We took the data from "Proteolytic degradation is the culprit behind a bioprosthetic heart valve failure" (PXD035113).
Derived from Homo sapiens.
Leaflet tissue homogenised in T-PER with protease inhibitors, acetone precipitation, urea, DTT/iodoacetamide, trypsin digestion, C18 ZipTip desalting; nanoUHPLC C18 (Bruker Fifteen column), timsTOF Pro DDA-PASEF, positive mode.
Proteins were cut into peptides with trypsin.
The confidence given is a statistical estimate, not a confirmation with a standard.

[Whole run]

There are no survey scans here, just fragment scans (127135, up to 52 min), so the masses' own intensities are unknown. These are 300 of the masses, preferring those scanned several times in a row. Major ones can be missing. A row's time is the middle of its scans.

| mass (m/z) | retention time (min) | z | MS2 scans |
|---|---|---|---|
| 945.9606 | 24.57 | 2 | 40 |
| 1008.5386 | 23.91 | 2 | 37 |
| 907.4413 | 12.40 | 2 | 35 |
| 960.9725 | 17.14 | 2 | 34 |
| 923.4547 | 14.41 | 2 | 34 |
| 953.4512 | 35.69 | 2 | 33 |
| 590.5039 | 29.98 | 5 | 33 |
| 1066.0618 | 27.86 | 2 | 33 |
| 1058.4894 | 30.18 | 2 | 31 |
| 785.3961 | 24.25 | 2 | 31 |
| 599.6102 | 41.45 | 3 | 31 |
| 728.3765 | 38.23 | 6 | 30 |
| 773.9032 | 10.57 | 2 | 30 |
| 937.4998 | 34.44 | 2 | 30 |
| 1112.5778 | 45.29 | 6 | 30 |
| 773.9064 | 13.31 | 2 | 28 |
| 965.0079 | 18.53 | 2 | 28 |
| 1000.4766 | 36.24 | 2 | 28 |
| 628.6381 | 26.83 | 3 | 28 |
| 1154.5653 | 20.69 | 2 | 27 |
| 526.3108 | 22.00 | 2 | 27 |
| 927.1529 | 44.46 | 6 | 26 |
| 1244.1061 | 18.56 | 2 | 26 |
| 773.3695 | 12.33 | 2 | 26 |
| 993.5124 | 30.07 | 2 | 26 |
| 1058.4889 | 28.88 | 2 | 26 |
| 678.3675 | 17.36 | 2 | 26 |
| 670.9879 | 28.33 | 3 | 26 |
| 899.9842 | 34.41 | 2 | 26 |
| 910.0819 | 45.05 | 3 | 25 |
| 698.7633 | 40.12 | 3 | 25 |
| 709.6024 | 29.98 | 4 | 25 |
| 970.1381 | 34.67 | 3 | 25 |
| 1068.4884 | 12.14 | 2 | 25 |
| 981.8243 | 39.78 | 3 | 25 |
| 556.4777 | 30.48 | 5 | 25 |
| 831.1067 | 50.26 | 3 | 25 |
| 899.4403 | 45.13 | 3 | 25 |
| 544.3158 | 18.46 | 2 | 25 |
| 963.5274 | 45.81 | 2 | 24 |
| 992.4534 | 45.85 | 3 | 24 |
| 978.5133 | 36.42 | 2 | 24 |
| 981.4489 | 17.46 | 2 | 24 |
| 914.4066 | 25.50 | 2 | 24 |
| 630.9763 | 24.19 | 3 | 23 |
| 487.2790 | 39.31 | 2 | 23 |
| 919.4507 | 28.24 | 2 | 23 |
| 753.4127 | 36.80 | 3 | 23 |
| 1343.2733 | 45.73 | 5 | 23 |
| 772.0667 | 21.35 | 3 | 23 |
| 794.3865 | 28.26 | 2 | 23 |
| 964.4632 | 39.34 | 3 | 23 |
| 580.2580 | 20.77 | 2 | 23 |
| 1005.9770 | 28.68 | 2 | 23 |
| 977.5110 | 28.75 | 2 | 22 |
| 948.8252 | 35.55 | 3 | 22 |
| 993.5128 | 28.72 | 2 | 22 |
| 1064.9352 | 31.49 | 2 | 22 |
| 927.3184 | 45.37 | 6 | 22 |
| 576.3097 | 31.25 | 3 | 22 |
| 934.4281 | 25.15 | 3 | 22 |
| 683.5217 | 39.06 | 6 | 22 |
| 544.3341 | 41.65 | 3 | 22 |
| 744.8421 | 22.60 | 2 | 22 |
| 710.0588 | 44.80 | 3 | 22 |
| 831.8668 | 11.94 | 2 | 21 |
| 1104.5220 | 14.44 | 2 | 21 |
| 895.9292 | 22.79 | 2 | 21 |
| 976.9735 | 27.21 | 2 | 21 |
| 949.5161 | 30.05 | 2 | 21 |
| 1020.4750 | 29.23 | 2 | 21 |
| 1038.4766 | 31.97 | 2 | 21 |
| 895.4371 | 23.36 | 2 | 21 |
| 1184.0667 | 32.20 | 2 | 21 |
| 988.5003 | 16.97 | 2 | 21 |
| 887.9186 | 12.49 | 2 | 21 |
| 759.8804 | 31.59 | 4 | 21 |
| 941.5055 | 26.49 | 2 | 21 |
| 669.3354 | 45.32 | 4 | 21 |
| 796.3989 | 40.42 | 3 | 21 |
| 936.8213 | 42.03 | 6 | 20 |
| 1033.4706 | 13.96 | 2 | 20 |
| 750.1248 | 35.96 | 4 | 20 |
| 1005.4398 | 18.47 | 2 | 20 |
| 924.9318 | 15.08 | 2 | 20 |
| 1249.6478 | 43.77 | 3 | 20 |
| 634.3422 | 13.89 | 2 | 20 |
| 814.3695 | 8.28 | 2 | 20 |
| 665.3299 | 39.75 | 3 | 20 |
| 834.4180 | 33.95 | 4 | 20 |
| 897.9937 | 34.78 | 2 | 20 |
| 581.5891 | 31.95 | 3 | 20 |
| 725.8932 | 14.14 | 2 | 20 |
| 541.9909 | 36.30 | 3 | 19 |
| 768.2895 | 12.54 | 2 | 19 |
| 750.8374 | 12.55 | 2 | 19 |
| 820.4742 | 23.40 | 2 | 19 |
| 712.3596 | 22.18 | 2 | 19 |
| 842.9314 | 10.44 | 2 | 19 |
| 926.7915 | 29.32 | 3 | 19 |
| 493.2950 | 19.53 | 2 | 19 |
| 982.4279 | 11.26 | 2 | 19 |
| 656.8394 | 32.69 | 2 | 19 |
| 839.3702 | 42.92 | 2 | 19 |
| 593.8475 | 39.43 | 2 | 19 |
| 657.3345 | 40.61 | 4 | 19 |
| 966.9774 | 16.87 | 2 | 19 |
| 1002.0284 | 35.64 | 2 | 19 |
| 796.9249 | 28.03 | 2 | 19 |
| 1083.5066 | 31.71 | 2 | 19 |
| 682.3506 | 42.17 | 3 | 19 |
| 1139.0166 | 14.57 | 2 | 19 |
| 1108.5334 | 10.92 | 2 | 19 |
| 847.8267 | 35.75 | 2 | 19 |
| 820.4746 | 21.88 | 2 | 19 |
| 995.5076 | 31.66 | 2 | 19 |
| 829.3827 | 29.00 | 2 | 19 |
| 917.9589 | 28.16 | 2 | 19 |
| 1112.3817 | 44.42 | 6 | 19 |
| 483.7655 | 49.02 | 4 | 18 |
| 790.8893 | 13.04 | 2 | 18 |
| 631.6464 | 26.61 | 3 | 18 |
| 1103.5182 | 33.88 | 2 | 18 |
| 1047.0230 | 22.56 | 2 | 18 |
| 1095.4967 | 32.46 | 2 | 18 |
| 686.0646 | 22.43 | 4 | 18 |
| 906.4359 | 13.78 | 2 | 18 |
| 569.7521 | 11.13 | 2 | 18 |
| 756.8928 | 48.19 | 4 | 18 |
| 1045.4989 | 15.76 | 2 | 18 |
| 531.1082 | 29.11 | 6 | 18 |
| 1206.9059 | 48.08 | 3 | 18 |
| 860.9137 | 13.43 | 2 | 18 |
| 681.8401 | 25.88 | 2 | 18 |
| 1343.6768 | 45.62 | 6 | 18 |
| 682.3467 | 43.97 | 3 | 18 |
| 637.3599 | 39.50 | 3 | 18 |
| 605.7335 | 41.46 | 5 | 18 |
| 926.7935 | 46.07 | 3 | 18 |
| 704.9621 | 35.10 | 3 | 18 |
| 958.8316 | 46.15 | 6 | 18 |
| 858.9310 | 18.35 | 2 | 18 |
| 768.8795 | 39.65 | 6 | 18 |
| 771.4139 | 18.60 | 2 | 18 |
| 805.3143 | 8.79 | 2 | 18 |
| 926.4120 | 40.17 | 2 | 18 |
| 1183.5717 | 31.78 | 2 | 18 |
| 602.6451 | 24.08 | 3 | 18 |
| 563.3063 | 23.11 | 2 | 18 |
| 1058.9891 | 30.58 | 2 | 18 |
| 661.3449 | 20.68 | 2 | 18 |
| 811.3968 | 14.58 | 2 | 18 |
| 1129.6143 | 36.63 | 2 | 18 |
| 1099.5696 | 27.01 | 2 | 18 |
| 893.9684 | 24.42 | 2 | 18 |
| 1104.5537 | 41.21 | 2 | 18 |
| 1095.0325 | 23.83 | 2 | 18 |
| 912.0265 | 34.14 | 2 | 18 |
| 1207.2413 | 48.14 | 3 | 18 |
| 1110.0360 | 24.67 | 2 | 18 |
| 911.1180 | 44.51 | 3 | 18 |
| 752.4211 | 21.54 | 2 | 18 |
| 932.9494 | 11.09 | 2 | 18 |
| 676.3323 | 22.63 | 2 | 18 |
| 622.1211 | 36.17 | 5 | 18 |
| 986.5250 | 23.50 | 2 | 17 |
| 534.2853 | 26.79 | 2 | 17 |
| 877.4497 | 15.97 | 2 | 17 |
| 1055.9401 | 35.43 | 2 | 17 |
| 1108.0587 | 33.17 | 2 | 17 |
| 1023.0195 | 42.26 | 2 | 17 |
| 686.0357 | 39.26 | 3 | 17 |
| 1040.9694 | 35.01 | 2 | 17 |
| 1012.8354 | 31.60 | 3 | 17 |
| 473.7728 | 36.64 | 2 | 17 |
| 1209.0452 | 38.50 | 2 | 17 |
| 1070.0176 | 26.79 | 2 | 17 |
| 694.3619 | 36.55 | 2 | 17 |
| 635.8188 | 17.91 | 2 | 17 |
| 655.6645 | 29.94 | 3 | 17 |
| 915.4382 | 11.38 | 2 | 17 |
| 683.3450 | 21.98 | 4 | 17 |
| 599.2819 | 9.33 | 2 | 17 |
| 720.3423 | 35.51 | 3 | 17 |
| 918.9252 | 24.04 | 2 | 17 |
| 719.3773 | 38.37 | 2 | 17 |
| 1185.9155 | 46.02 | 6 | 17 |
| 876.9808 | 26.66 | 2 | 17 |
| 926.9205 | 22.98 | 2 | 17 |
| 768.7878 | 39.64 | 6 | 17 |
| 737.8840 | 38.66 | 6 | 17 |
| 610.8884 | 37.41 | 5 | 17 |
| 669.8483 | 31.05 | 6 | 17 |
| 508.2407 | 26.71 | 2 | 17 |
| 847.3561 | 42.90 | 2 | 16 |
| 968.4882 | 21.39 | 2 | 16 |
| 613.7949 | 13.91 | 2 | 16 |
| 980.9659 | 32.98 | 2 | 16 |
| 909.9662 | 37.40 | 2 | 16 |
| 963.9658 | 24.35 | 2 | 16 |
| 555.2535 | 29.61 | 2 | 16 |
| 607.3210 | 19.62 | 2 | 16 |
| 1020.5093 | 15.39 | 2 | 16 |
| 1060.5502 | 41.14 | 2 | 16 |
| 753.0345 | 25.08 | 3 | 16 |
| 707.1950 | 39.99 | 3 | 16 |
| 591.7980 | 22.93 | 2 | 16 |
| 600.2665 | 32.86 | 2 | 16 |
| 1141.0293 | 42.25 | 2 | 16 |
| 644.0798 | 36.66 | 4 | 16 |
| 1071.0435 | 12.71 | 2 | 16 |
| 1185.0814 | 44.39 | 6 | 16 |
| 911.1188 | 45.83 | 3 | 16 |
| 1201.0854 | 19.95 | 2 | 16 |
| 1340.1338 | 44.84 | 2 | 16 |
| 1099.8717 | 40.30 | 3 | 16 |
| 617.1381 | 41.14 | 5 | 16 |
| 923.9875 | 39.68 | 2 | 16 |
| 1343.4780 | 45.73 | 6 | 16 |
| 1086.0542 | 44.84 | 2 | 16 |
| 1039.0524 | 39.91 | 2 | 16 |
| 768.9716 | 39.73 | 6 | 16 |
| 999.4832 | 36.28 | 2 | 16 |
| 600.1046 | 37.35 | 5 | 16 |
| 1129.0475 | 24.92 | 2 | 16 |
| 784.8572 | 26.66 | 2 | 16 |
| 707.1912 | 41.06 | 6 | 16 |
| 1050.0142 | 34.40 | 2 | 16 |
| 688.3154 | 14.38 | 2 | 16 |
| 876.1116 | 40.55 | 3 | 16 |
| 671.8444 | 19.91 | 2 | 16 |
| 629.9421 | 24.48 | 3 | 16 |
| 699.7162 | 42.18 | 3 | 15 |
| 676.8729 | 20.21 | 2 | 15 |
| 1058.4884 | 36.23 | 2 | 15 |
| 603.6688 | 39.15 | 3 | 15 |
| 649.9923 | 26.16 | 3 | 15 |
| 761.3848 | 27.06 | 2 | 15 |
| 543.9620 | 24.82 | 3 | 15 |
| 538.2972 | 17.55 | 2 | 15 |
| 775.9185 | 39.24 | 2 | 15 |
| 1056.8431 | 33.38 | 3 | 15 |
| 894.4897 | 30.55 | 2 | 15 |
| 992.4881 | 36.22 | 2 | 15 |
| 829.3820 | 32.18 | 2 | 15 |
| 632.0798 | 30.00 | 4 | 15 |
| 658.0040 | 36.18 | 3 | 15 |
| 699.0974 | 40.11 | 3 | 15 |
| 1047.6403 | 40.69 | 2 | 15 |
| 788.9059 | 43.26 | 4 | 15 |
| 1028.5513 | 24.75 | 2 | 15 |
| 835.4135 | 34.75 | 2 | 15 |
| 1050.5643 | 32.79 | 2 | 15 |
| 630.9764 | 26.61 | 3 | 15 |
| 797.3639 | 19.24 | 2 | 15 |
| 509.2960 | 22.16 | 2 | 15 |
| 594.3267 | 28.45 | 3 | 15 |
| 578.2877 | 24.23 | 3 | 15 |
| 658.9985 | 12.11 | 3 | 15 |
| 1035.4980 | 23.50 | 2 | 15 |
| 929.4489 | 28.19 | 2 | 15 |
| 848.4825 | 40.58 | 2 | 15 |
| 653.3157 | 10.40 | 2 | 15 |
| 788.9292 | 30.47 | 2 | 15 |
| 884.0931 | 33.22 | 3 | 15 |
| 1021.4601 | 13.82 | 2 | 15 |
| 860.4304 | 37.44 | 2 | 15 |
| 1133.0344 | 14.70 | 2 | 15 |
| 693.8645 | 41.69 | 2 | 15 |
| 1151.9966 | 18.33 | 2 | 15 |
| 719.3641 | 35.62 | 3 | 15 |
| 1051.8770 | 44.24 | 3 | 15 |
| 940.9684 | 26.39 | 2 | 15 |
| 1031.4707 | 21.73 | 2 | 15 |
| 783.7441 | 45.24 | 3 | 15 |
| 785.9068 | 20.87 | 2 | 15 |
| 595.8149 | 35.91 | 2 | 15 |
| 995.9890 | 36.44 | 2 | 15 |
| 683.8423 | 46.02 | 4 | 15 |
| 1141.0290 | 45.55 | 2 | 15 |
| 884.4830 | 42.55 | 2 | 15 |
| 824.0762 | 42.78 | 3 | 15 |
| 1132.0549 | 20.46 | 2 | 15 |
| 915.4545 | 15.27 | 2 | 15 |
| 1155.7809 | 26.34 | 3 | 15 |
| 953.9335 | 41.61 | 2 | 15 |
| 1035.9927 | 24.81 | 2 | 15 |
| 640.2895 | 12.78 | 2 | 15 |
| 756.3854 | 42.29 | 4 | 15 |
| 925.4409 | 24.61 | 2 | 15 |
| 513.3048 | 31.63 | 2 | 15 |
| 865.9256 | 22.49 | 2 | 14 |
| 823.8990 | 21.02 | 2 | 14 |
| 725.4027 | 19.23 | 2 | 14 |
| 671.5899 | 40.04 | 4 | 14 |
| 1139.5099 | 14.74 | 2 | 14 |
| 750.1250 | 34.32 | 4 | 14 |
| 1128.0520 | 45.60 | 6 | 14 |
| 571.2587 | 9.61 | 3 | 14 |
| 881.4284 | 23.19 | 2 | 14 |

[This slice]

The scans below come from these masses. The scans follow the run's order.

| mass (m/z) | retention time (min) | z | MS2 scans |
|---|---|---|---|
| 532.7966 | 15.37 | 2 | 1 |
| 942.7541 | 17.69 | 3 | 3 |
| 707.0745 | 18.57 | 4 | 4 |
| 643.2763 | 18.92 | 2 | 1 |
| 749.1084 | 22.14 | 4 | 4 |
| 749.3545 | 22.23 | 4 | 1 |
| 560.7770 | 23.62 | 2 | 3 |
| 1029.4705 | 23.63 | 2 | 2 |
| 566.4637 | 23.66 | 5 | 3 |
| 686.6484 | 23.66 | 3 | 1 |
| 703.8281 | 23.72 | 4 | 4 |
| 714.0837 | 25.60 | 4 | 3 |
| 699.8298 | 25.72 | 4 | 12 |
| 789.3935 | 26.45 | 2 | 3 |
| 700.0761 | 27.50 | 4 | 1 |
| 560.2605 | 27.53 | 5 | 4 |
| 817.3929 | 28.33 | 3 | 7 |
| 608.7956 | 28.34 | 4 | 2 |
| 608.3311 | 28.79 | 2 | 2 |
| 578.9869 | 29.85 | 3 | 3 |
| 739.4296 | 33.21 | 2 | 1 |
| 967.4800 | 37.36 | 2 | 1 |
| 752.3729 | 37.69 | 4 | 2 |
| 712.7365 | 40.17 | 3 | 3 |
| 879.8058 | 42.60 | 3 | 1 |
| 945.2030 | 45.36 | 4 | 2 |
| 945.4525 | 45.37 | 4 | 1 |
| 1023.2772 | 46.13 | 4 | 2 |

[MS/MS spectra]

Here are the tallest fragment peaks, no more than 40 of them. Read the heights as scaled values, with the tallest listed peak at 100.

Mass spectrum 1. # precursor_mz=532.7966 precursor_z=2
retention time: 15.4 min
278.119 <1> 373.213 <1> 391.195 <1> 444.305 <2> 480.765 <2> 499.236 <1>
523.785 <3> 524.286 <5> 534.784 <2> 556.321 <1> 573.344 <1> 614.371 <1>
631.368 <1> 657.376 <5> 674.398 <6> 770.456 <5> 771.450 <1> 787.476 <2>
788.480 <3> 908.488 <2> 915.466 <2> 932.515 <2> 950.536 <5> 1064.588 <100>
Sequence: NYITELRR
Confidence: 99%
Identified fragments: b2 = 278.12 | b3 = 391.20 | y3 = 444.31 | precursor-H2O^2 = 523.79 | precursor-NH3^2 = 524.29 | y4-NH3 = 556.32 | y4 = 573.34 | y5-NH3 = 657.38 | y5 = 674.40 | y6-NH3 = 770.46 | y6 = 787.48 | y7-H2O = 932.52 | y7 = 950.54 | precursor = 1064.59

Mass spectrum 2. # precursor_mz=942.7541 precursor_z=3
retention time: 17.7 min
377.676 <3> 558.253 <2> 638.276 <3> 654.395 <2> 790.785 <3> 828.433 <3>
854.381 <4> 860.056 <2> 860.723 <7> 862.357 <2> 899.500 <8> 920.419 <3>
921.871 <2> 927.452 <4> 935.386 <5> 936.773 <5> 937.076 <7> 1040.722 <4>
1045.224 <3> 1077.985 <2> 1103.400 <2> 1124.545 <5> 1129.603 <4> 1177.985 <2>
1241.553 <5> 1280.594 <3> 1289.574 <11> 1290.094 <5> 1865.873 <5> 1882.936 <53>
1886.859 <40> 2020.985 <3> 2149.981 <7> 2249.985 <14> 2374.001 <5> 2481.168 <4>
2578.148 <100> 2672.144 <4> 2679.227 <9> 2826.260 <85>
Sequence: FTPTETNKAEQ[Deamidated]C[Carbamidomethyl]C[Carbamidomethyl]EETASSISLHGK
Confidence: 60%
Close rivals: FTPTETN[Deamidated]KAEQC[Carbamidomethyl]C[Carbamidomethyl]EETASSISLHGK, 25%; something else, 15%
Too few site-determining ions to place the modification firmly.
Identified fragments, taking the likeliest candidate: b5-H2O = 558.25 | y6 = 654.40 | y15^2 = 854.38 | y23^3 = 860.06 | y9 = 899.50 | precursor-H2O^3 = 936.77 | precursor-NH3^3 = 937.08 | y11 = 1129.60 | b21-H2O^2 = 1177.99 | y23-H2O^2 = 1280.59 | y23^2 = 1289.57 | y19 = 2149.98 | y23 = 2578.15 | y24 = 2679.23

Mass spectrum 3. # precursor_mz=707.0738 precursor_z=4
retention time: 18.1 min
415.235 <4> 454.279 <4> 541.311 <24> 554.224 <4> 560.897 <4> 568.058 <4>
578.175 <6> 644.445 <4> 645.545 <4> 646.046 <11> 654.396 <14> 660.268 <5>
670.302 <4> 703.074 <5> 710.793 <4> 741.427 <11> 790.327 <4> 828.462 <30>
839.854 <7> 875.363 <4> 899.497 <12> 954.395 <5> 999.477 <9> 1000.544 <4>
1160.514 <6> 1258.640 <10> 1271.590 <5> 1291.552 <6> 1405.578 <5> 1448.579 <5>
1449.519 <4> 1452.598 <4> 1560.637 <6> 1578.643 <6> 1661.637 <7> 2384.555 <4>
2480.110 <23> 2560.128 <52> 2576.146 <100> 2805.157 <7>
Sequence: FTPTETNKAEQC[Carbamidomethyl]C[Carbamidomethyl]EETASSISLHGK
Confidence: 90%
Identified fragments: y4 = 454.28 | y5 = 541.31 | internal EQC[Carbamidomethyl]C[Carbamidomethyl] = 578.18 | y6 = 654.40 | y7 = 741.43 | y8 = 828.46 | b14-H2O^2 = 839.85 | y9 = 899.50 | y10 = 1000.54 | y12 = 1258.64 | y22 = 2480.11 | y23-NH3 = 2560.13

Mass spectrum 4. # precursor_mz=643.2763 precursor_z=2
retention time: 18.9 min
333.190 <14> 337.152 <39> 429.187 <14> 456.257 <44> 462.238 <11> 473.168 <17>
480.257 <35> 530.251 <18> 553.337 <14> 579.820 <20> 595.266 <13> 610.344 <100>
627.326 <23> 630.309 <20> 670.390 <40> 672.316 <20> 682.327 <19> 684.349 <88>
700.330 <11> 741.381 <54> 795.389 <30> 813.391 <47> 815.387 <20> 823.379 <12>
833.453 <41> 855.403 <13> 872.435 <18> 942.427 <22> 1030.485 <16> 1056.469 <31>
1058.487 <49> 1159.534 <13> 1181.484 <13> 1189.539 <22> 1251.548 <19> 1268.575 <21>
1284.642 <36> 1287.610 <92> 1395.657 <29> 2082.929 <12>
Sequence: NDNEEGFFSAR
Confidence: 99%
Identified fragments: y3 = 333.19 | y4-H2O = 462.24 | b4 = 473.17 | y4 = 480.26 | y5 = 627.33 | y6 = 684.35 | y7-H2O = 795.39 | y7 = 813.39 | y8 = 942.43 | y9 = 1056.47

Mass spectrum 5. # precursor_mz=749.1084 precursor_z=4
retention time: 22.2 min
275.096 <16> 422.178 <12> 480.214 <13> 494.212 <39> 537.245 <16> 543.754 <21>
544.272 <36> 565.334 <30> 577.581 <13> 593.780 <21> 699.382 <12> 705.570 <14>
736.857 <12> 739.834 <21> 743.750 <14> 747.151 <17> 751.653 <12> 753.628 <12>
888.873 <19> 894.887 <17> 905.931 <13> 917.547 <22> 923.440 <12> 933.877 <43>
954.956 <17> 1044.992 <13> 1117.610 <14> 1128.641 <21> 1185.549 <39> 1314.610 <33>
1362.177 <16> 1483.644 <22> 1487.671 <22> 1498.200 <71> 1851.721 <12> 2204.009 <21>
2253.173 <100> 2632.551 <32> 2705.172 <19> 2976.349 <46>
Sequence: KEEYGHNEVVEYDC[Carbamidomethyl]NPNFIINGPKK
Confidence: 60%
Close rivals: something else, 40%
Identified fragments: b8^2 = 494.21 | b9^2 = 543.75 | b15^2 = 933.88 | b10 = 1185.55 | b11 = 1314.61

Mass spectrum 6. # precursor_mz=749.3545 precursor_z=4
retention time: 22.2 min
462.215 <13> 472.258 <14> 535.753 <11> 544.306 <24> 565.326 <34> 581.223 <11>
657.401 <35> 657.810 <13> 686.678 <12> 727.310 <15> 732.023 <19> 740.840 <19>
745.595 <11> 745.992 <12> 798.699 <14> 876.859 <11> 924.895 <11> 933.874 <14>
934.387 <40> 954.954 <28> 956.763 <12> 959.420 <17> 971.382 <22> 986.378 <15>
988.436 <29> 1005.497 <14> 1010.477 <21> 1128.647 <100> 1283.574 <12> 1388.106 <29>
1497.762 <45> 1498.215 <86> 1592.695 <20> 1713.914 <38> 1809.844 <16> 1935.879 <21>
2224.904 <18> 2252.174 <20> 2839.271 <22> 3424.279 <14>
Sequence: KEEYGHNEVVEYDC[Carbamidomethyl]NPNFIIN[Deamidated]GPKK
Confidence: 85%
Close rivals: something else, 15%
Identified fragments: internal PNFI = 472.26 | y5 = 544.31 | y6 = 657.40 | b11^2 = 657.81 | b6-NH3 = 727.31 | b14^2 = 876.86 | b15-H2O^2 = 924.90 | b15^2 = 933.87 | y16^2 = 954.95 | y10 = 1128.65 | b21^2 = 1283.57 | b13 = 1592.70 | y15 = 1809.84 | b18 = 2224.90

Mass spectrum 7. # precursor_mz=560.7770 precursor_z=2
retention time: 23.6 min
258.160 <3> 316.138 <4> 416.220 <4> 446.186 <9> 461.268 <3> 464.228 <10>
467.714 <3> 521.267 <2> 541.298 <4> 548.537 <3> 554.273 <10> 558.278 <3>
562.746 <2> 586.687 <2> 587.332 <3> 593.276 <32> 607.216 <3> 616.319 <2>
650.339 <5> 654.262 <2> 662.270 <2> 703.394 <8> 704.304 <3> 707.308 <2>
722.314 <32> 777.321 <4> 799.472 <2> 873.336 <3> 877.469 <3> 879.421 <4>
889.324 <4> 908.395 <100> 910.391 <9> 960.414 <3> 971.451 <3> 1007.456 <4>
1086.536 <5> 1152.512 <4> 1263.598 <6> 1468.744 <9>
Sequence: LVWEEAMSR
Confidence: 99%
Identified fragments: y7-NH3^2 = 446.19 | y4 = 464.23 | y5 = 593.28 | y6-H2O = 704.30 | y6 = 722.31 | y7 = 908.40 | y8 = 1007.46

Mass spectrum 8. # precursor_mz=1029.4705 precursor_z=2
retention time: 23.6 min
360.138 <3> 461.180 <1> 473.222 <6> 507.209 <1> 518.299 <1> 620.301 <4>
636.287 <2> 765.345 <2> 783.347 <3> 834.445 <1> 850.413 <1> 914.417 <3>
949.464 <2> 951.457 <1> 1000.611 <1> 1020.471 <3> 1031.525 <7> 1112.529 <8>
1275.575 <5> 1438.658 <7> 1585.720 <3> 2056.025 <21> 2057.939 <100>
Sequence: TEEIFYYYDTNTGKEGK
Confidence: 99%
Identified fragments: b3 = 360.14 | b4 = 473.22 | y5 = 518.30 | b5 = 620.30 | b6-H2O = 765.35 | b6 = 783.35 | y8 = 834.45 | y15^2 = 914.42 | y9 = 949.46 | precursor-H2O^2 = 1020.47 | y10 = 1112.53 | y11 = 1275.58 | y12 = 1438.66 | y13 = 1585.72 | precursor = 2057.94

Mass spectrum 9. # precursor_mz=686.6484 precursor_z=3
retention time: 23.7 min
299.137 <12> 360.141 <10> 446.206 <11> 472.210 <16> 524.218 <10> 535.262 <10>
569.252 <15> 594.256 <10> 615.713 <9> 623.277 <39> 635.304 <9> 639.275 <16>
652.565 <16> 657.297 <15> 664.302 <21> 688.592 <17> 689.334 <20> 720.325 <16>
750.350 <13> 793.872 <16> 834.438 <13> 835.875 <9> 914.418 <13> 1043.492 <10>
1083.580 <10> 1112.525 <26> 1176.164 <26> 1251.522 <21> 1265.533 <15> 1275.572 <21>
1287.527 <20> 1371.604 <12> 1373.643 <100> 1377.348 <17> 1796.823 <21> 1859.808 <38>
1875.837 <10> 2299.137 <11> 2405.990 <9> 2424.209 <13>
The same neutral mass as scan 8, in a different charge state and at about the same time. Shared peaks include scan 8's b3, y8, y10, y11 and y15^2.
Sequence: TEEIFYYYDTNTGKEGK
Confidence: 90%
Identified fragments: b3 = 360.14 | y8 = 834.44 | y15^2 = 914.42 | y10 = 1112.53 | y11 = 1275.57

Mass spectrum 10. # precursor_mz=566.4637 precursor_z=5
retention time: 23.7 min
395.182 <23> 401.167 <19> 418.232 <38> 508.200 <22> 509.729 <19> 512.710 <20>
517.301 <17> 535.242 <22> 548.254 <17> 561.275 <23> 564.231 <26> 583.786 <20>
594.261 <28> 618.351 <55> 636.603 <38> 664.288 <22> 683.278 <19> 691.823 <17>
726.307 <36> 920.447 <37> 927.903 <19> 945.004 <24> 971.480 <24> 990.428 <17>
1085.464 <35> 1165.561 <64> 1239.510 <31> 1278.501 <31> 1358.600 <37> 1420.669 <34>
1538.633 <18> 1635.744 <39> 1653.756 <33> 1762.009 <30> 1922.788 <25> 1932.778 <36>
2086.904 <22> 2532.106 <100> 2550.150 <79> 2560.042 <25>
Sequence: LFQFHFHW[Dioxidation]GSTNEHGSEHTVDGVK
Confidence: 35%
Close rivals: something else, 65%
Identified fragments: y4 = 418.23 | y5 = 517.30 | y6 = 618.35 | y17-NH3^2 = 927.90 | y9 = 971.48 | y11 = 1165.56 | b11 = 1420.67 | y16-H2O = 1635.74 | y16 = 1653.76 | y22-H2O = 2550.15

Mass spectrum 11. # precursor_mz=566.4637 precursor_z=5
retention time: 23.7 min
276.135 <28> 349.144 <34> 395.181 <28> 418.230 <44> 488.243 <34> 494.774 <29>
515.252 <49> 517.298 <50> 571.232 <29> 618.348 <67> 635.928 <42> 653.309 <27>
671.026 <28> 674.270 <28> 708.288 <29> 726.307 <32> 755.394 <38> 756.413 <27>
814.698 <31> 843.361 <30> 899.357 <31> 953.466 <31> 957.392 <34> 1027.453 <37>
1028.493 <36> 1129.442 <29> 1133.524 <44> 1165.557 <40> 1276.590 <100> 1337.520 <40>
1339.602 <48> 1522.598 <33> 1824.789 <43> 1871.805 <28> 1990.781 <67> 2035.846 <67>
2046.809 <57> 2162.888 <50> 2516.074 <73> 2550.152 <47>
Sequence: unassigned

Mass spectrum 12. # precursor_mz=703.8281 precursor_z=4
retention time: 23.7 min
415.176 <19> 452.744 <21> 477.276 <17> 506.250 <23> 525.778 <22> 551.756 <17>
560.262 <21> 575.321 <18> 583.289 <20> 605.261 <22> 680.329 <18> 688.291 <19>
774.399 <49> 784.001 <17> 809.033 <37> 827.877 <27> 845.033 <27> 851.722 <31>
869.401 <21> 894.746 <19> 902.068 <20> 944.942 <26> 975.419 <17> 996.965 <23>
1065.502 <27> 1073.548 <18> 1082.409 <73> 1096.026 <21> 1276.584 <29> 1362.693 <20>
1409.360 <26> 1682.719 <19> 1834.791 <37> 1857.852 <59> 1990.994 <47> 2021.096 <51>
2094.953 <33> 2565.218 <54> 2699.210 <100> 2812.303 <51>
Sequence: not identified

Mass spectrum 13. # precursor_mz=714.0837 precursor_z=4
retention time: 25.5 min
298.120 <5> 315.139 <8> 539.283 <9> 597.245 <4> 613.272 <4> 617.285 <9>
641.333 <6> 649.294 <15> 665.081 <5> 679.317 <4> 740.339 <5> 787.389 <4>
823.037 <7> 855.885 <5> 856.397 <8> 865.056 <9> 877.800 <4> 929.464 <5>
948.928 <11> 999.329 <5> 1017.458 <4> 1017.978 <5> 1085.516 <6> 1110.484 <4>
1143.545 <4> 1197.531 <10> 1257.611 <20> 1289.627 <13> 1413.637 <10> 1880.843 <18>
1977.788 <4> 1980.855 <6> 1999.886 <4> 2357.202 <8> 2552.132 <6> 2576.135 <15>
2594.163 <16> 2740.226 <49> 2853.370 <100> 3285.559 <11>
Sequence: LFQFHFHWGSTNEHGSEH[Carbamidomethyl]TVDGVK
Confidence: 20%
Close rivals: LFQFHFHWGSTNEHGSEHTVD[Carbamidomethyl]GVK, 10%; LFQFHFHWGSTNEHGSE[Carbamidomethyl]HTVDGVK, 5%; something else, 65%
Too few site-determining ions to place the modification firmly.
Identified fragments, taking the likeliest candidate: y16^2 = 855.89 | y22^3 = 865.06 | y17^2 = 948.93 | y18^2 = 1017.46 | y10 = 1085.52 | b8 = 1143.55 | y22-NH3 = 2576.14 | y23 = 2740.23

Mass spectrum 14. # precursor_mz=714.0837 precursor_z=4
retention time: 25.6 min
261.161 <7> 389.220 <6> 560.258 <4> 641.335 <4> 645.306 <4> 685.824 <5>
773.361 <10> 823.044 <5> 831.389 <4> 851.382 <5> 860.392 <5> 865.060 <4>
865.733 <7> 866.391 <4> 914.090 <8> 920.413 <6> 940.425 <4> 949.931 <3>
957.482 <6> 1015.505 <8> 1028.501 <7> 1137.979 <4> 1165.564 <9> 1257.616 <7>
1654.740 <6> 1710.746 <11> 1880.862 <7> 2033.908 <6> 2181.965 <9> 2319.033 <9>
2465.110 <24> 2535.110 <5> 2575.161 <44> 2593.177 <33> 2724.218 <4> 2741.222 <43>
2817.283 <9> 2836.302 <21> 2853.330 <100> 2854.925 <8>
Sequence: LFQFHFH[Carbamidomethyl]WGSTNEHGSEHTVDGVK
Confidence: 20%
Close rivals: LFQFH[Carbamidomethyl]FHWGSTNEHGSEHTVDGVK, 10%; LFQFHFHWGSTNE[Carbamidomethyl]HGSEHTVDGVK, 5%; something else, 65%
Too few site-determining ions to place the modification firmly.
Identified fragments, taking the likeliest candidate: b2 = 261.16 | b3 = 389.22 | y20^3 = 773.36 | y22^3 = 865.06 | y23^3 = 914.09 | y17^2 = 920.41 | y10 = 1028.50 | y11 = 1165.56 | b9 = 1257.62 | y18 = 2033.91 | b19-H2O = 2319.03 | y21 = 2465.11 | y22-H2O = 2575.16 | y22 = 2593.18 | precursor = 2853.33

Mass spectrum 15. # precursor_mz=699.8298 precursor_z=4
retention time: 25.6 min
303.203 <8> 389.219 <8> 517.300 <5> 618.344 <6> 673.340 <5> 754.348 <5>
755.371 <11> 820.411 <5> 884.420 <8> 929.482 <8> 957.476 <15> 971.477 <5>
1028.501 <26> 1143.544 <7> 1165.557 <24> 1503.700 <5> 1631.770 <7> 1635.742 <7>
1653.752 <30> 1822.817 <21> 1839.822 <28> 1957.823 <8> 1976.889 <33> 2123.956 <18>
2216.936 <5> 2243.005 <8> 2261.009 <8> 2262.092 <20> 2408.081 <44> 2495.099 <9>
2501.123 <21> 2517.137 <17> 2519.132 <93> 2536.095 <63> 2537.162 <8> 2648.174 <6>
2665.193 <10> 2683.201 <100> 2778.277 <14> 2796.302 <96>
Sequence: LFQFHFHWGSTNEHGSEHTVDGVK
Confidence: 99%
Identified fragments: y3 = 303.20 | b3 = 389.22 | y5 = 517.30 | y6 = 618.34 | b5 = 673.34 | y20^3 = 754.35 | b6 = 820.41 | a7 = 929.48 | b7 = 957.48 | y9 = 971.48 | y10 = 1028.50 | b8 = 1143.54 | y11 = 1165.56 | y16-H2O = 1635.74 | y16 = 1653.75 | y17-NH3 = 1822.82 | y17 = 1839.82 | y18 = 1976.89 | y19 = 2123.96 | y20-H2O = 2243.01 | y20 = 2261.01 | y21 = 2408.08 | y22-NH3 = 2519.13 | y23-H2O = 2665.19 | y23 = 2683.20 | precursor = 2796.30

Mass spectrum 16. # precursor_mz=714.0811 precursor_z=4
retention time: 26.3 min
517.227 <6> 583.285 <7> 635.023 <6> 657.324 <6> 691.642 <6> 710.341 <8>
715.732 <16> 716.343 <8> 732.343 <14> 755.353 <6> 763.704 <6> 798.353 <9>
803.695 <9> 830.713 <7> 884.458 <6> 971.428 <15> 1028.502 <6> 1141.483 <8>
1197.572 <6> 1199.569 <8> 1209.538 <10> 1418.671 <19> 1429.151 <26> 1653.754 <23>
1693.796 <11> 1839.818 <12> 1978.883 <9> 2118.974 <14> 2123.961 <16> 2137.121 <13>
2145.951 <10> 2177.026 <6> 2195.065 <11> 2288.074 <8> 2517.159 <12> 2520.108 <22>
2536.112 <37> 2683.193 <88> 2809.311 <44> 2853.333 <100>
Sequence: LFQFH[Carbamidomethyl]FHWGSTNEHGSEHTVDGVK
Confidence: 15%
Close rivals: LFQFHFH[Carbamidomethyl]WGSTNEHGSEHTVDGVK, 10%; [Carbamidomethyl]-LFQFHFHWGSTNEHGSEHTVDGVK, 5%; something else, 70%
Too few site-determining ions to place the modification firmly.
Identified fragments, taking the likeliest candidate: y11^2 = 583.29 | y14^2 = 755.35 | y8 = 884.46 | y10 = 1028.50 | b20-H2O^2 = 1209.54 | y16 = 1653.75 | y17 = 1839.82 | y19 = 2123.96 | precursor = 2853.33

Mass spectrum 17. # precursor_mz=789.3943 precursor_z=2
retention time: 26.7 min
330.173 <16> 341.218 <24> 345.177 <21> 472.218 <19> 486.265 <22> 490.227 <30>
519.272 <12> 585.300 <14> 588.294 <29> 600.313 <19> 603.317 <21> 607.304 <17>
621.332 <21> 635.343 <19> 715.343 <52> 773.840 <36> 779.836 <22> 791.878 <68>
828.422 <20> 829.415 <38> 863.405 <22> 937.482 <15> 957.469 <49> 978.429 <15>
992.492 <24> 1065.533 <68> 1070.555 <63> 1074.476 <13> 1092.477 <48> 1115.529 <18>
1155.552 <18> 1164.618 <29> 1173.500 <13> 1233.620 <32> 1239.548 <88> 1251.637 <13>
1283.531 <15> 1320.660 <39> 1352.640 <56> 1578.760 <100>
Sequence: SGLSYLELDNPAGNK
Confidence: 99%
Identified fragments: b4 = 345.18 | y5 = 486.27 | b5-H2O = 490.23 | y6 = 600.31 | b6-H2O = 603.32 | b6 = 621.33 | y7 = 715.34 | y8 = 828.42 | y9 = 957.47 | y10 = 1070.56 | y11 = 1233.62 | y12 = 1320.66

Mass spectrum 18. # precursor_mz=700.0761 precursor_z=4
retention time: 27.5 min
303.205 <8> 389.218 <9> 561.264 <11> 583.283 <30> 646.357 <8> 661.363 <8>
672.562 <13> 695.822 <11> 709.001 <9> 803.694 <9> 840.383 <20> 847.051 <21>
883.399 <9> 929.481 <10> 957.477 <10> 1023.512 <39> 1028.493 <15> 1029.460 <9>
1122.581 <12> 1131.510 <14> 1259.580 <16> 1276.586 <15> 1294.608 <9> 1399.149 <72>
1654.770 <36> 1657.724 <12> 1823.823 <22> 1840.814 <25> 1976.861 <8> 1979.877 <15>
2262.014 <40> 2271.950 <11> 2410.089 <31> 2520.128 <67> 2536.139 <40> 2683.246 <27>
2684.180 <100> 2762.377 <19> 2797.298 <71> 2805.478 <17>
Relative to scan 15, this peptide measures about 0.99 Da heavier. The peaks in common include scan 15's b3, b7, y3 and y10. Moved by the same mass: that scan's y17 to 1840.81, y20 to 2262.01, y23 to 2684.18.
Sequence: LFQFHFHWGSTN[Deamidated]EHGSEHTVDGVK
Confidence: 80%
Close rivals: something else, 20%
Identified fragments: y3 = 303.21 | b3 = 389.22 | y11^2 = 583.28 | precursor-NH3^4 = 695.82 | y21^3 = 803.69 | a7 = 929.48 | b7 = 957.48 | y10 = 1028.49 | y20^2 = 1131.51 | y12-H2O = 1276.59 | y12 = 1294.61 | precursor^2 = 1399.15 | y17 = 1840.81 | y20 = 2262.01 | y22-NH3 = 2520.13 | y23 = 2684.18 | precursor = 2797.30

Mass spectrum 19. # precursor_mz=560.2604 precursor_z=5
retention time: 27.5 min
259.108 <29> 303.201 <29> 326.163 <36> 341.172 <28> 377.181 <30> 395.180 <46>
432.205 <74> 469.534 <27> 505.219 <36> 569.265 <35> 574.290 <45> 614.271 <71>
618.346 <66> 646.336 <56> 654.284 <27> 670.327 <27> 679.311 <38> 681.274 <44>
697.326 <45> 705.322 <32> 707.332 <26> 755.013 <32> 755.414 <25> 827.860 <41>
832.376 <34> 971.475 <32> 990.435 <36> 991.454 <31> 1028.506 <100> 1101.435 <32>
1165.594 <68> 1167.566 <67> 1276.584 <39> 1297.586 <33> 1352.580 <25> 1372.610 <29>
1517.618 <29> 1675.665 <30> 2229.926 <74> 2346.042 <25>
Against scan 15, this peptide measures about 0.98 Da heavier. Shared peaks include that scan's y3, y6, y9 and y10.
Sequence: LFQFHFHWGSTN[Deamidated]EHGSEHTVDGVK
Confidence: 85%
Close rivals: something else, 15%
Identified fragments: y3 = 303.20 | y12^3 = 432.21 | internal FHFH = 569.27 | y17^3 = 614.27 | y6 = 618.35 | y13^2 = 705.32 | y7 = 755.41 | y16^2 = 827.86 | b21^3 = 832.38 | y9 = 971.48 | y10 = 1028.51 | y12-H2O = 1276.58

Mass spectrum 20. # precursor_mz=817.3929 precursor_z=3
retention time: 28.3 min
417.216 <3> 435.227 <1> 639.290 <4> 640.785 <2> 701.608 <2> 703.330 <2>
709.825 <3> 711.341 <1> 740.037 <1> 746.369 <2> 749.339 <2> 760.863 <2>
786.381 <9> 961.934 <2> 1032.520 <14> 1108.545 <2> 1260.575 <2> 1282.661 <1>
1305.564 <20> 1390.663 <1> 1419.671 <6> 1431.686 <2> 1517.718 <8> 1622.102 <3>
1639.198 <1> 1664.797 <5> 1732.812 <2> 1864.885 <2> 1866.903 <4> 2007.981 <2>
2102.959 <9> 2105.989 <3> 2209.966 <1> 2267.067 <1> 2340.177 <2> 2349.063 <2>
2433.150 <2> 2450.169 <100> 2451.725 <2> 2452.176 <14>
Sequence: AYISMHSYSQHIVFPYSYTR
Confidence: 90%
Identified fragments: b4-H2O = 417.22 | b4 = 435.23 | b6 = 703.33 | b12^2 = 709.83 | y6 = 786.38 | y8 = 1032.52 | y18^2 = 1108.55 | y10 = 1282.66 | b11 = 1305.56 | b13 = 1517.72 | b14 = 1664.80 | y15-H2O = 1866.90 | y17 = 2102.96 | precursor = 2450.17

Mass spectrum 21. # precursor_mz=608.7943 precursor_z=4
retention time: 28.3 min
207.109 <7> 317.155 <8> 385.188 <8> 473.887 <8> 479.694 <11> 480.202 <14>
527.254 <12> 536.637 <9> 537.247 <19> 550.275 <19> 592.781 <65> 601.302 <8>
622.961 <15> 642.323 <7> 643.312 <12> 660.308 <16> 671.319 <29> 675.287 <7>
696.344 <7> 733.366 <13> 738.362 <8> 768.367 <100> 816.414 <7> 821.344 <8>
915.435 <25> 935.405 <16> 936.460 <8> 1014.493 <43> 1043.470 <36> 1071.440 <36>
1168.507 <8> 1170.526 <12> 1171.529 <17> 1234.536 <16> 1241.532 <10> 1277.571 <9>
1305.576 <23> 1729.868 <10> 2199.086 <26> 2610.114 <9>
Sequence: AYISMHSYSQHIVFPYSYT[Dehydrated]R
Confidence: 25%
Close rivals: AYISMHSYSQHIVFPYS[Dehydrated]YTR, 15%; something else, 60%
Too few site-determining ions to place the modification firmly.
Identified fragments, taking the likeliest candidate: a2 = 207.11 | y15^3 = 622.96 | y5 = 671.32 | y18^3 = 733.37 | y6 = 768.37 | y7 = 915.44 | b8-H2O = 935.41 | y8 = 1014.49 | b10 = 1168.51 | a11 = 1277.57 | b11 = 1305.58

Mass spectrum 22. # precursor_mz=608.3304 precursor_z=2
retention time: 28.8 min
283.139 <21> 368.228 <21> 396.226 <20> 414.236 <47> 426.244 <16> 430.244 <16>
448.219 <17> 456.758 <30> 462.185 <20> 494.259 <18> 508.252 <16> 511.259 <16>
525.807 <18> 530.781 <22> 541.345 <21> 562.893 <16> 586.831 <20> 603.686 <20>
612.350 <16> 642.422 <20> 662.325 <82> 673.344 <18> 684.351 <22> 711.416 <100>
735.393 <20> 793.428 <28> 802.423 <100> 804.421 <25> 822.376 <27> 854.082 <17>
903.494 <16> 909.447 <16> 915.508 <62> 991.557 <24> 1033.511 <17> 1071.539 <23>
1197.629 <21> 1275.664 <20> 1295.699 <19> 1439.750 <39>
Sequence: unassigned

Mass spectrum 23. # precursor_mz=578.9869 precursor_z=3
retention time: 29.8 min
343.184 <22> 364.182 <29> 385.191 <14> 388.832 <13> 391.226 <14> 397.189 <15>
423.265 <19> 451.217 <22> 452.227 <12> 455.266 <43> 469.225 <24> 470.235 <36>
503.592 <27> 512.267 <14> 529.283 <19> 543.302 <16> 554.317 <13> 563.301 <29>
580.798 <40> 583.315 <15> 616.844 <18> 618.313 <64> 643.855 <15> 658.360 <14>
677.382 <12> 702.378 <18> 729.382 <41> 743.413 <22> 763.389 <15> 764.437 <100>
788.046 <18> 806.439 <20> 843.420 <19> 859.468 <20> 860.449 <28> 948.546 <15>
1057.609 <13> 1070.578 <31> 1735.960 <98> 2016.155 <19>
Sequence: HLMSLFGGKPMIIYK
Confidence: 90%
Identified fragments: b3-H2O = 364.18 | y3 = 423.27 | b4-H2O = 451.22 | b4 = 469.23 | y12^2 = 677.38 | b6 = 729.38 | y6 = 764.44 | b8 = 843.42

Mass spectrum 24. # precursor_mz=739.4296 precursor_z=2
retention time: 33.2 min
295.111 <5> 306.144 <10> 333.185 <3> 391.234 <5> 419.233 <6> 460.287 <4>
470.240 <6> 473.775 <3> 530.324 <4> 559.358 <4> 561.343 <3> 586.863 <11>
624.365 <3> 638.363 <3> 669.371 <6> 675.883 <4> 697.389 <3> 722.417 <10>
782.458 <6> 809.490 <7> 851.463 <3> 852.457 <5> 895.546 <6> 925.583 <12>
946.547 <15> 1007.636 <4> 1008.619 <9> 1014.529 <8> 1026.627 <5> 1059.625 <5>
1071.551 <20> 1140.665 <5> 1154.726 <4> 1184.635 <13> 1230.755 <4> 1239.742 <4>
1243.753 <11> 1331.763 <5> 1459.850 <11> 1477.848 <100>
Sequence: AYALLHLLLHEGK
Confidence: 99%
Identified fragments: b3 = 306.14 | a4 = 391.23 | b4 = 419.23 | y4 = 470.24 | y8^2 = 473.78 | y9^2 = 530.32 | y10^2 = 586.86 | b6 = 669.37 | b7 = 782.46 | y7 = 809.49 | b8 = 895.55 | y8 = 946.55 | b9 = 1008.62 | y9 = 1059.63 | y10-H2O = 1154.73 | y11 = 1243.75 | b12 = 1331.76 | precursor = 1477.85

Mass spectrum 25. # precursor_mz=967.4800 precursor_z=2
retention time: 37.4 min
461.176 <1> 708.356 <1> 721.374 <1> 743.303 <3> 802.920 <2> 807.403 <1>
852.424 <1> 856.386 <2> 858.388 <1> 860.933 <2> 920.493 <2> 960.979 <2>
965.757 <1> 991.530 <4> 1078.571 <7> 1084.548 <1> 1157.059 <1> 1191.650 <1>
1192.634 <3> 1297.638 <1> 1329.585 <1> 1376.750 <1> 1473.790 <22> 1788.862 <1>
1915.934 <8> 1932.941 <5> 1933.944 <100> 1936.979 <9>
Sequence: VDDMPNALSALSDLHAHK
Confidence: 99%
Identified fragments: b4 = 461.18 | b7 = 743.30 | y15^2 = 802.92 | y7 = 807.40 | b8 = 856.39 | y8 = 920.49 | y9 = 991.53 | y10 = 1078.57 | y11 = 1191.65 | b13 = 1329.59 | y13 = 1376.75 | y14 = 1473.79 | precursor = 1933.94

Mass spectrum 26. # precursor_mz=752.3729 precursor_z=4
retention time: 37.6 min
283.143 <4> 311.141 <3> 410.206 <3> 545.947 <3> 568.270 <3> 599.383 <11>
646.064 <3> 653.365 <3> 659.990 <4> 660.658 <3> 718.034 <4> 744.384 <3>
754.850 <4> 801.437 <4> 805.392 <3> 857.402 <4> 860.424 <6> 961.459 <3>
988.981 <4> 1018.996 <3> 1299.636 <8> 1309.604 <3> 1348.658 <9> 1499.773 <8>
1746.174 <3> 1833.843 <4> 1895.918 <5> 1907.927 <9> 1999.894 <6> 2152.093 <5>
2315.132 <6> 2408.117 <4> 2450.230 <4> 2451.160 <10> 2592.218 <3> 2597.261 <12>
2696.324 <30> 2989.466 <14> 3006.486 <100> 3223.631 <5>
Sequence: FYVFHYLETGNHWNIFHSDPLIEK
Confidence: 99%
Identified fragments: a2 = 283.14 | b2 = 311.14 | b3 = 410.21 | y13^3 = 545.95 | y5 = 599.38 | b12^2 = 754.85 | y7 = 801.44 | b6 = 857.40 | b15^2 = 961.46 | y17^2 = 1019.00 | b21^2 = 1309.60 | y22^2 = 1348.66 | y16 = 1907.93 | b19 = 2408.12 | y20 = 2450.23 | y21 = 2597.26 | y22 = 2696.32

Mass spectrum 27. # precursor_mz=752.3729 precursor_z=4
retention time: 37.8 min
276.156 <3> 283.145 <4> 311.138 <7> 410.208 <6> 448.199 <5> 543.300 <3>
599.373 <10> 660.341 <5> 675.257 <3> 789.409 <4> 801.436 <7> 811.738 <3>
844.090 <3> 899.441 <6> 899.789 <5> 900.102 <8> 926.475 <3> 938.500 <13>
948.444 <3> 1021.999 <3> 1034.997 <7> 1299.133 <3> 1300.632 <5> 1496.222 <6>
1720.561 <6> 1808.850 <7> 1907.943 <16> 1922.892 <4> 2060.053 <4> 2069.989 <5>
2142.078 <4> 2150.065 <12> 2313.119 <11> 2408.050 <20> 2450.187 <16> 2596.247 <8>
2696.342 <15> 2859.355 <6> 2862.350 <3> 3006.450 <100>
The same precursor as scan 26 and at about the same time. The peaks in common include that scan's b2, b3, y5, y7, y16, y20 and y22.
Sequence: FYVFHYLETGNHWNIFHSDPLIEK
Confidence: 99%
Identified fragments: y2 = 276.16 | a2 = 283.15 | b2 = 311.14 | b3 = 410.21 | internal FHY = 448.20 | y5 = 599.37 | y7 = 801.44 | y22^3 = 899.44 | y8 = 938.50 | b16^2 = 1035.00 | y21^2 = 1299.13 | b21-H2O^2 = 1300.63 | b14 = 1808.85 | y16 = 1907.94 | y18 = 2150.07 | y19 = 2313.12 | b19 = 2408.05 | y20 = 2450.19 | y22 = 2696.34 | y23 = 2859.36 | precursor = 3006.45

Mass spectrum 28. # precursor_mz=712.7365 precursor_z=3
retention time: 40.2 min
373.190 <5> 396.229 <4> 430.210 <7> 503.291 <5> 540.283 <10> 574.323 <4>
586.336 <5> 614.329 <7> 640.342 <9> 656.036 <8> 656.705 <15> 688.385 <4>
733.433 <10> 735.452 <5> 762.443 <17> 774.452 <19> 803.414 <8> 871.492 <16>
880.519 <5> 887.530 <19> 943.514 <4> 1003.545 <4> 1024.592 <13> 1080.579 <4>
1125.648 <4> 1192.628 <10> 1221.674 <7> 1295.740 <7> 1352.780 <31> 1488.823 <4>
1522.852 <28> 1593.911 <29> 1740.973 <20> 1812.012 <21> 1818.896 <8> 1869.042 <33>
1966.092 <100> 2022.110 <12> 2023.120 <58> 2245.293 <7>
Sequence: IGPGAFAGLGGLTHLSLASLQR
Confidence: 99%
Identified fragments: internal PGAF = 373.19 | b5 = 396.23 | y4 = 503.29 | y5 = 574.32 | a7 = 586.34 | b7 = 614.33 | y20^3 = 656.04 | y14^2 = 733.43 | y7 = 774.45 | y8 = 887.53 | y21-NH3^2 = 1003.55 | y9 = 1024.59 | y10 = 1125.65 | y11-NH3 = 1221.67 | y12 = 1295.74 | y13 = 1352.78 | y15 = 1522.85 | y16 = 1593.91 | y17 = 1740.97 | y18 = 1812.01 | y19 = 1869.04 | y20 = 1966.09 | y21 = 2023.12

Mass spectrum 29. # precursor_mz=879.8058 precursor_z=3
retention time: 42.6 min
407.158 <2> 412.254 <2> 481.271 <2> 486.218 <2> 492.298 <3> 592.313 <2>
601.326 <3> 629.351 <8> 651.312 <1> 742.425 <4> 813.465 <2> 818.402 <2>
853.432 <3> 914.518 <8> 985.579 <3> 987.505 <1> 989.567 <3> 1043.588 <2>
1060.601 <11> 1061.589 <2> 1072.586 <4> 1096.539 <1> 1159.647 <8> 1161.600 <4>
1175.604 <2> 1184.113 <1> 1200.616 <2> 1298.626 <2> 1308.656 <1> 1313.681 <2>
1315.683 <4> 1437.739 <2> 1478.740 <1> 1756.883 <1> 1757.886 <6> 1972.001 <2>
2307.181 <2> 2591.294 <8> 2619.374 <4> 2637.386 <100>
Sequence: TLNRPFLFAVYDQSATALHFLGR
Confidence: 99%
Identified fragments: internal YDQ = 407.16 | y4 = 492.30 | y11-NH3^2 = 592.31 | y5 = 629.35 | y6 = 742.43 | y7 = 813.47 | b14-NH3^2 = 818.40 | b15-H2O^2 = 853.43 | y8 = 914.52 | b8 = 989.57 | b9-NH3 = 1043.59 | b9 = 1060.60 | y10 = 1072.59 | b10 = 1159.65 | y12-NH3 = 1298.63 | y12 = 1315.68 | b12 = 1437.74 | y13 = 1478.74 | precursor = 2637.39

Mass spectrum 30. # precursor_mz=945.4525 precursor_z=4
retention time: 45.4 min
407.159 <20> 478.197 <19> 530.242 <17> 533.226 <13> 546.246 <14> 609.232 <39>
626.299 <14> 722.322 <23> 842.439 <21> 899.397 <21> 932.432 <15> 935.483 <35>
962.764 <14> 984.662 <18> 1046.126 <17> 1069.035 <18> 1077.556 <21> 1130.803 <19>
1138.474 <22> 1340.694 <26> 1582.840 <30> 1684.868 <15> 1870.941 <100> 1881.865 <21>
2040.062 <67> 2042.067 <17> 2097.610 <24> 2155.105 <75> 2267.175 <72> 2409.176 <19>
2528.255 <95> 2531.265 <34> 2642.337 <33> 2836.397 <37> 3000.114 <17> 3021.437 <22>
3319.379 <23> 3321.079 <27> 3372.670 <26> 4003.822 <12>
Sequence: NEYAMIGNNMITC[Carbamidomethyl]INGIWTELPMC[Carbamidomethyl]VATHQLKR
Confidence: 90%
Identified fragments: b3 = 407.16 | b4 = 478.20 | b5 = 609.23 | b6 = 722.32 | y14^2 = 842.44 | y15^2 = 935.48 | y18-NH3^2 = 1069.04 | y18^2 = 1077.56 | b10 = 1138.47 | y11 = 1340.69 | y13 = 1582.84 | y17 = 2040.06 | y19 = 2267.18 | y21 = 2528.26 | y29 = 3372.67

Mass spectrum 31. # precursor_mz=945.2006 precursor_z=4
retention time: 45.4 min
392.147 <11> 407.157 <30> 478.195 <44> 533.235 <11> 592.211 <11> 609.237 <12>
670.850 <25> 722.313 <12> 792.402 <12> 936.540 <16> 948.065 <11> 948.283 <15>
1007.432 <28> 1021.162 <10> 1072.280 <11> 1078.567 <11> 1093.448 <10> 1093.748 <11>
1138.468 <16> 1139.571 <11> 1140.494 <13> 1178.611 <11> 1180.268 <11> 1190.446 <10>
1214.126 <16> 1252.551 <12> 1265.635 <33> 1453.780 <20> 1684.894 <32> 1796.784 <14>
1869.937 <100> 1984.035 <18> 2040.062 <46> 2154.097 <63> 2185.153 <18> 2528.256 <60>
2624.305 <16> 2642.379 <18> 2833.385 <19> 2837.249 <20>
Sequence: unassigned

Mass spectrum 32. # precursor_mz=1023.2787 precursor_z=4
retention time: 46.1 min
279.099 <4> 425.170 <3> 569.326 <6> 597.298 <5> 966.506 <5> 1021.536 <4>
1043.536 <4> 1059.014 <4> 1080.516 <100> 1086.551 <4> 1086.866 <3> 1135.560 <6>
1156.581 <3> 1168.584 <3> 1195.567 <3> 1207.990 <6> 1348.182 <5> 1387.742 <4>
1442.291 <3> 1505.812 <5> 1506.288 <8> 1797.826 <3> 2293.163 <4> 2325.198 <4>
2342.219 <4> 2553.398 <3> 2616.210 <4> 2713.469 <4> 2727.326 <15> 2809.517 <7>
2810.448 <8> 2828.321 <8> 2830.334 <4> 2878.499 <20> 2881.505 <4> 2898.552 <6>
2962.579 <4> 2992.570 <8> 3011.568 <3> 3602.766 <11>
Sequence: ALVEGVDQLFTDYQIKDGHVILQLNSIPSSDFLC[Carbamidomethyl]VR
Confidence: 60%
Close rivals: something else, 40%
Identified fragments: internal DY = 279.10 | b6 = 569.33 | y10^2 = 597.30 | b26^3 = 966.51 | y9 = 1080.52 | b11-NH3 = 1156.58 | b27^2 = 1505.81 | b21-NH3 = 2325.20 | b21 = 2342.22 | b25 = 2810.45 | b27-H2O = 2992.57 | y31-H2O = 3602.77

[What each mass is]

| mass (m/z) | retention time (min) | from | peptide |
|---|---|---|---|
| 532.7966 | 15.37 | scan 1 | NYITELRR |
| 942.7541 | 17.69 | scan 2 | FTPTETNKAEQ[Deamidated]C[Carbamidomethyl]C[Carbamidomethyl]EETASSISLHGK (site uncertain) |
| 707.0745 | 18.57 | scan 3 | FTPTETNKAEQC[Carbamidomethyl]C[Carbamidomethyl]EETASSISLHGK |
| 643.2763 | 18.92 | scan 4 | NDNEEGFFSAR |
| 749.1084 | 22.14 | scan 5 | KEEYGHNEVVEYDC[Carbamidomethyl]NPNFIINGPKK (uncertain) |
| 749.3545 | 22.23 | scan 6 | KEEYGHNEVVEYDC[Carbamidomethyl]NPNFIIN[Deamidated]GPKK |
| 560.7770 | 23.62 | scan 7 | LVWEEAMSR |
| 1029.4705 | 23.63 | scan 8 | TEEIFYYYDTNTGKEGK |
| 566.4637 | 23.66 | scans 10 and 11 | LFQFHFHW[Dioxidation]GSTNEHGSEHTVDGVK (only a guess) |
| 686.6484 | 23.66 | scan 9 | TEEIFYYYDTNTGKEGK |
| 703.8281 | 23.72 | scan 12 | unknown |
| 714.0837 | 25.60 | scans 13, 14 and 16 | LFQFHFHWGSTNEHGSEH[Carbamidomethyl]TVDGVK (only a guess) |
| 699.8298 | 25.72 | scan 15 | LFQFHFHWGSTNEHGSEHTVDGVK |
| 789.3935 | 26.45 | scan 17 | SGLSYLELDNPAGNK |
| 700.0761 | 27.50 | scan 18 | LFQFHFHWGSTN[Deamidated]EHGSEHTVDGVK (uncertain) |
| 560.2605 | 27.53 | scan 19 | LFQFHFHWGSTN[Deamidated]EHGSEHTVDGVK |
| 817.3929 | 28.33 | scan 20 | AYISMHSYSQHIVFPYSYTR |
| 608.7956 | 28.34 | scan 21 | AYISMHSYSQHIVFPYSYT[Dehydrated]R (only a guess) |
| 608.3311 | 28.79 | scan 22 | unknown |
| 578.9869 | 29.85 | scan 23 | HLMSLFGGKPMIIYK |
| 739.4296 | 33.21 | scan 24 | AYALLHLLLHEGK |
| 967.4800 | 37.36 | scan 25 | VDDMPNALSALSDLHAHK |
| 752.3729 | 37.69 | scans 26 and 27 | FYVFHYLETGNHWNIFHSDPLIEK |
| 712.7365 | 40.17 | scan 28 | IGPGAFAGLGGLTHLSLASLQR |
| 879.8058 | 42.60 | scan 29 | TLNRPFLFAVYDQSATALHFLGR |
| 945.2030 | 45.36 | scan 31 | unknown |
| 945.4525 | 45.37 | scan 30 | NEYAMIGNNMITC[Carbamidomethyl]INGIWTELPMC[Carbamidomethyl]VATHQLKR |
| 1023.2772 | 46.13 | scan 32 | ALVEGVDQLFTDYQIKDGHVILQLNSIPSSDFLC[Carbamidomethyl]VR (uncertain) |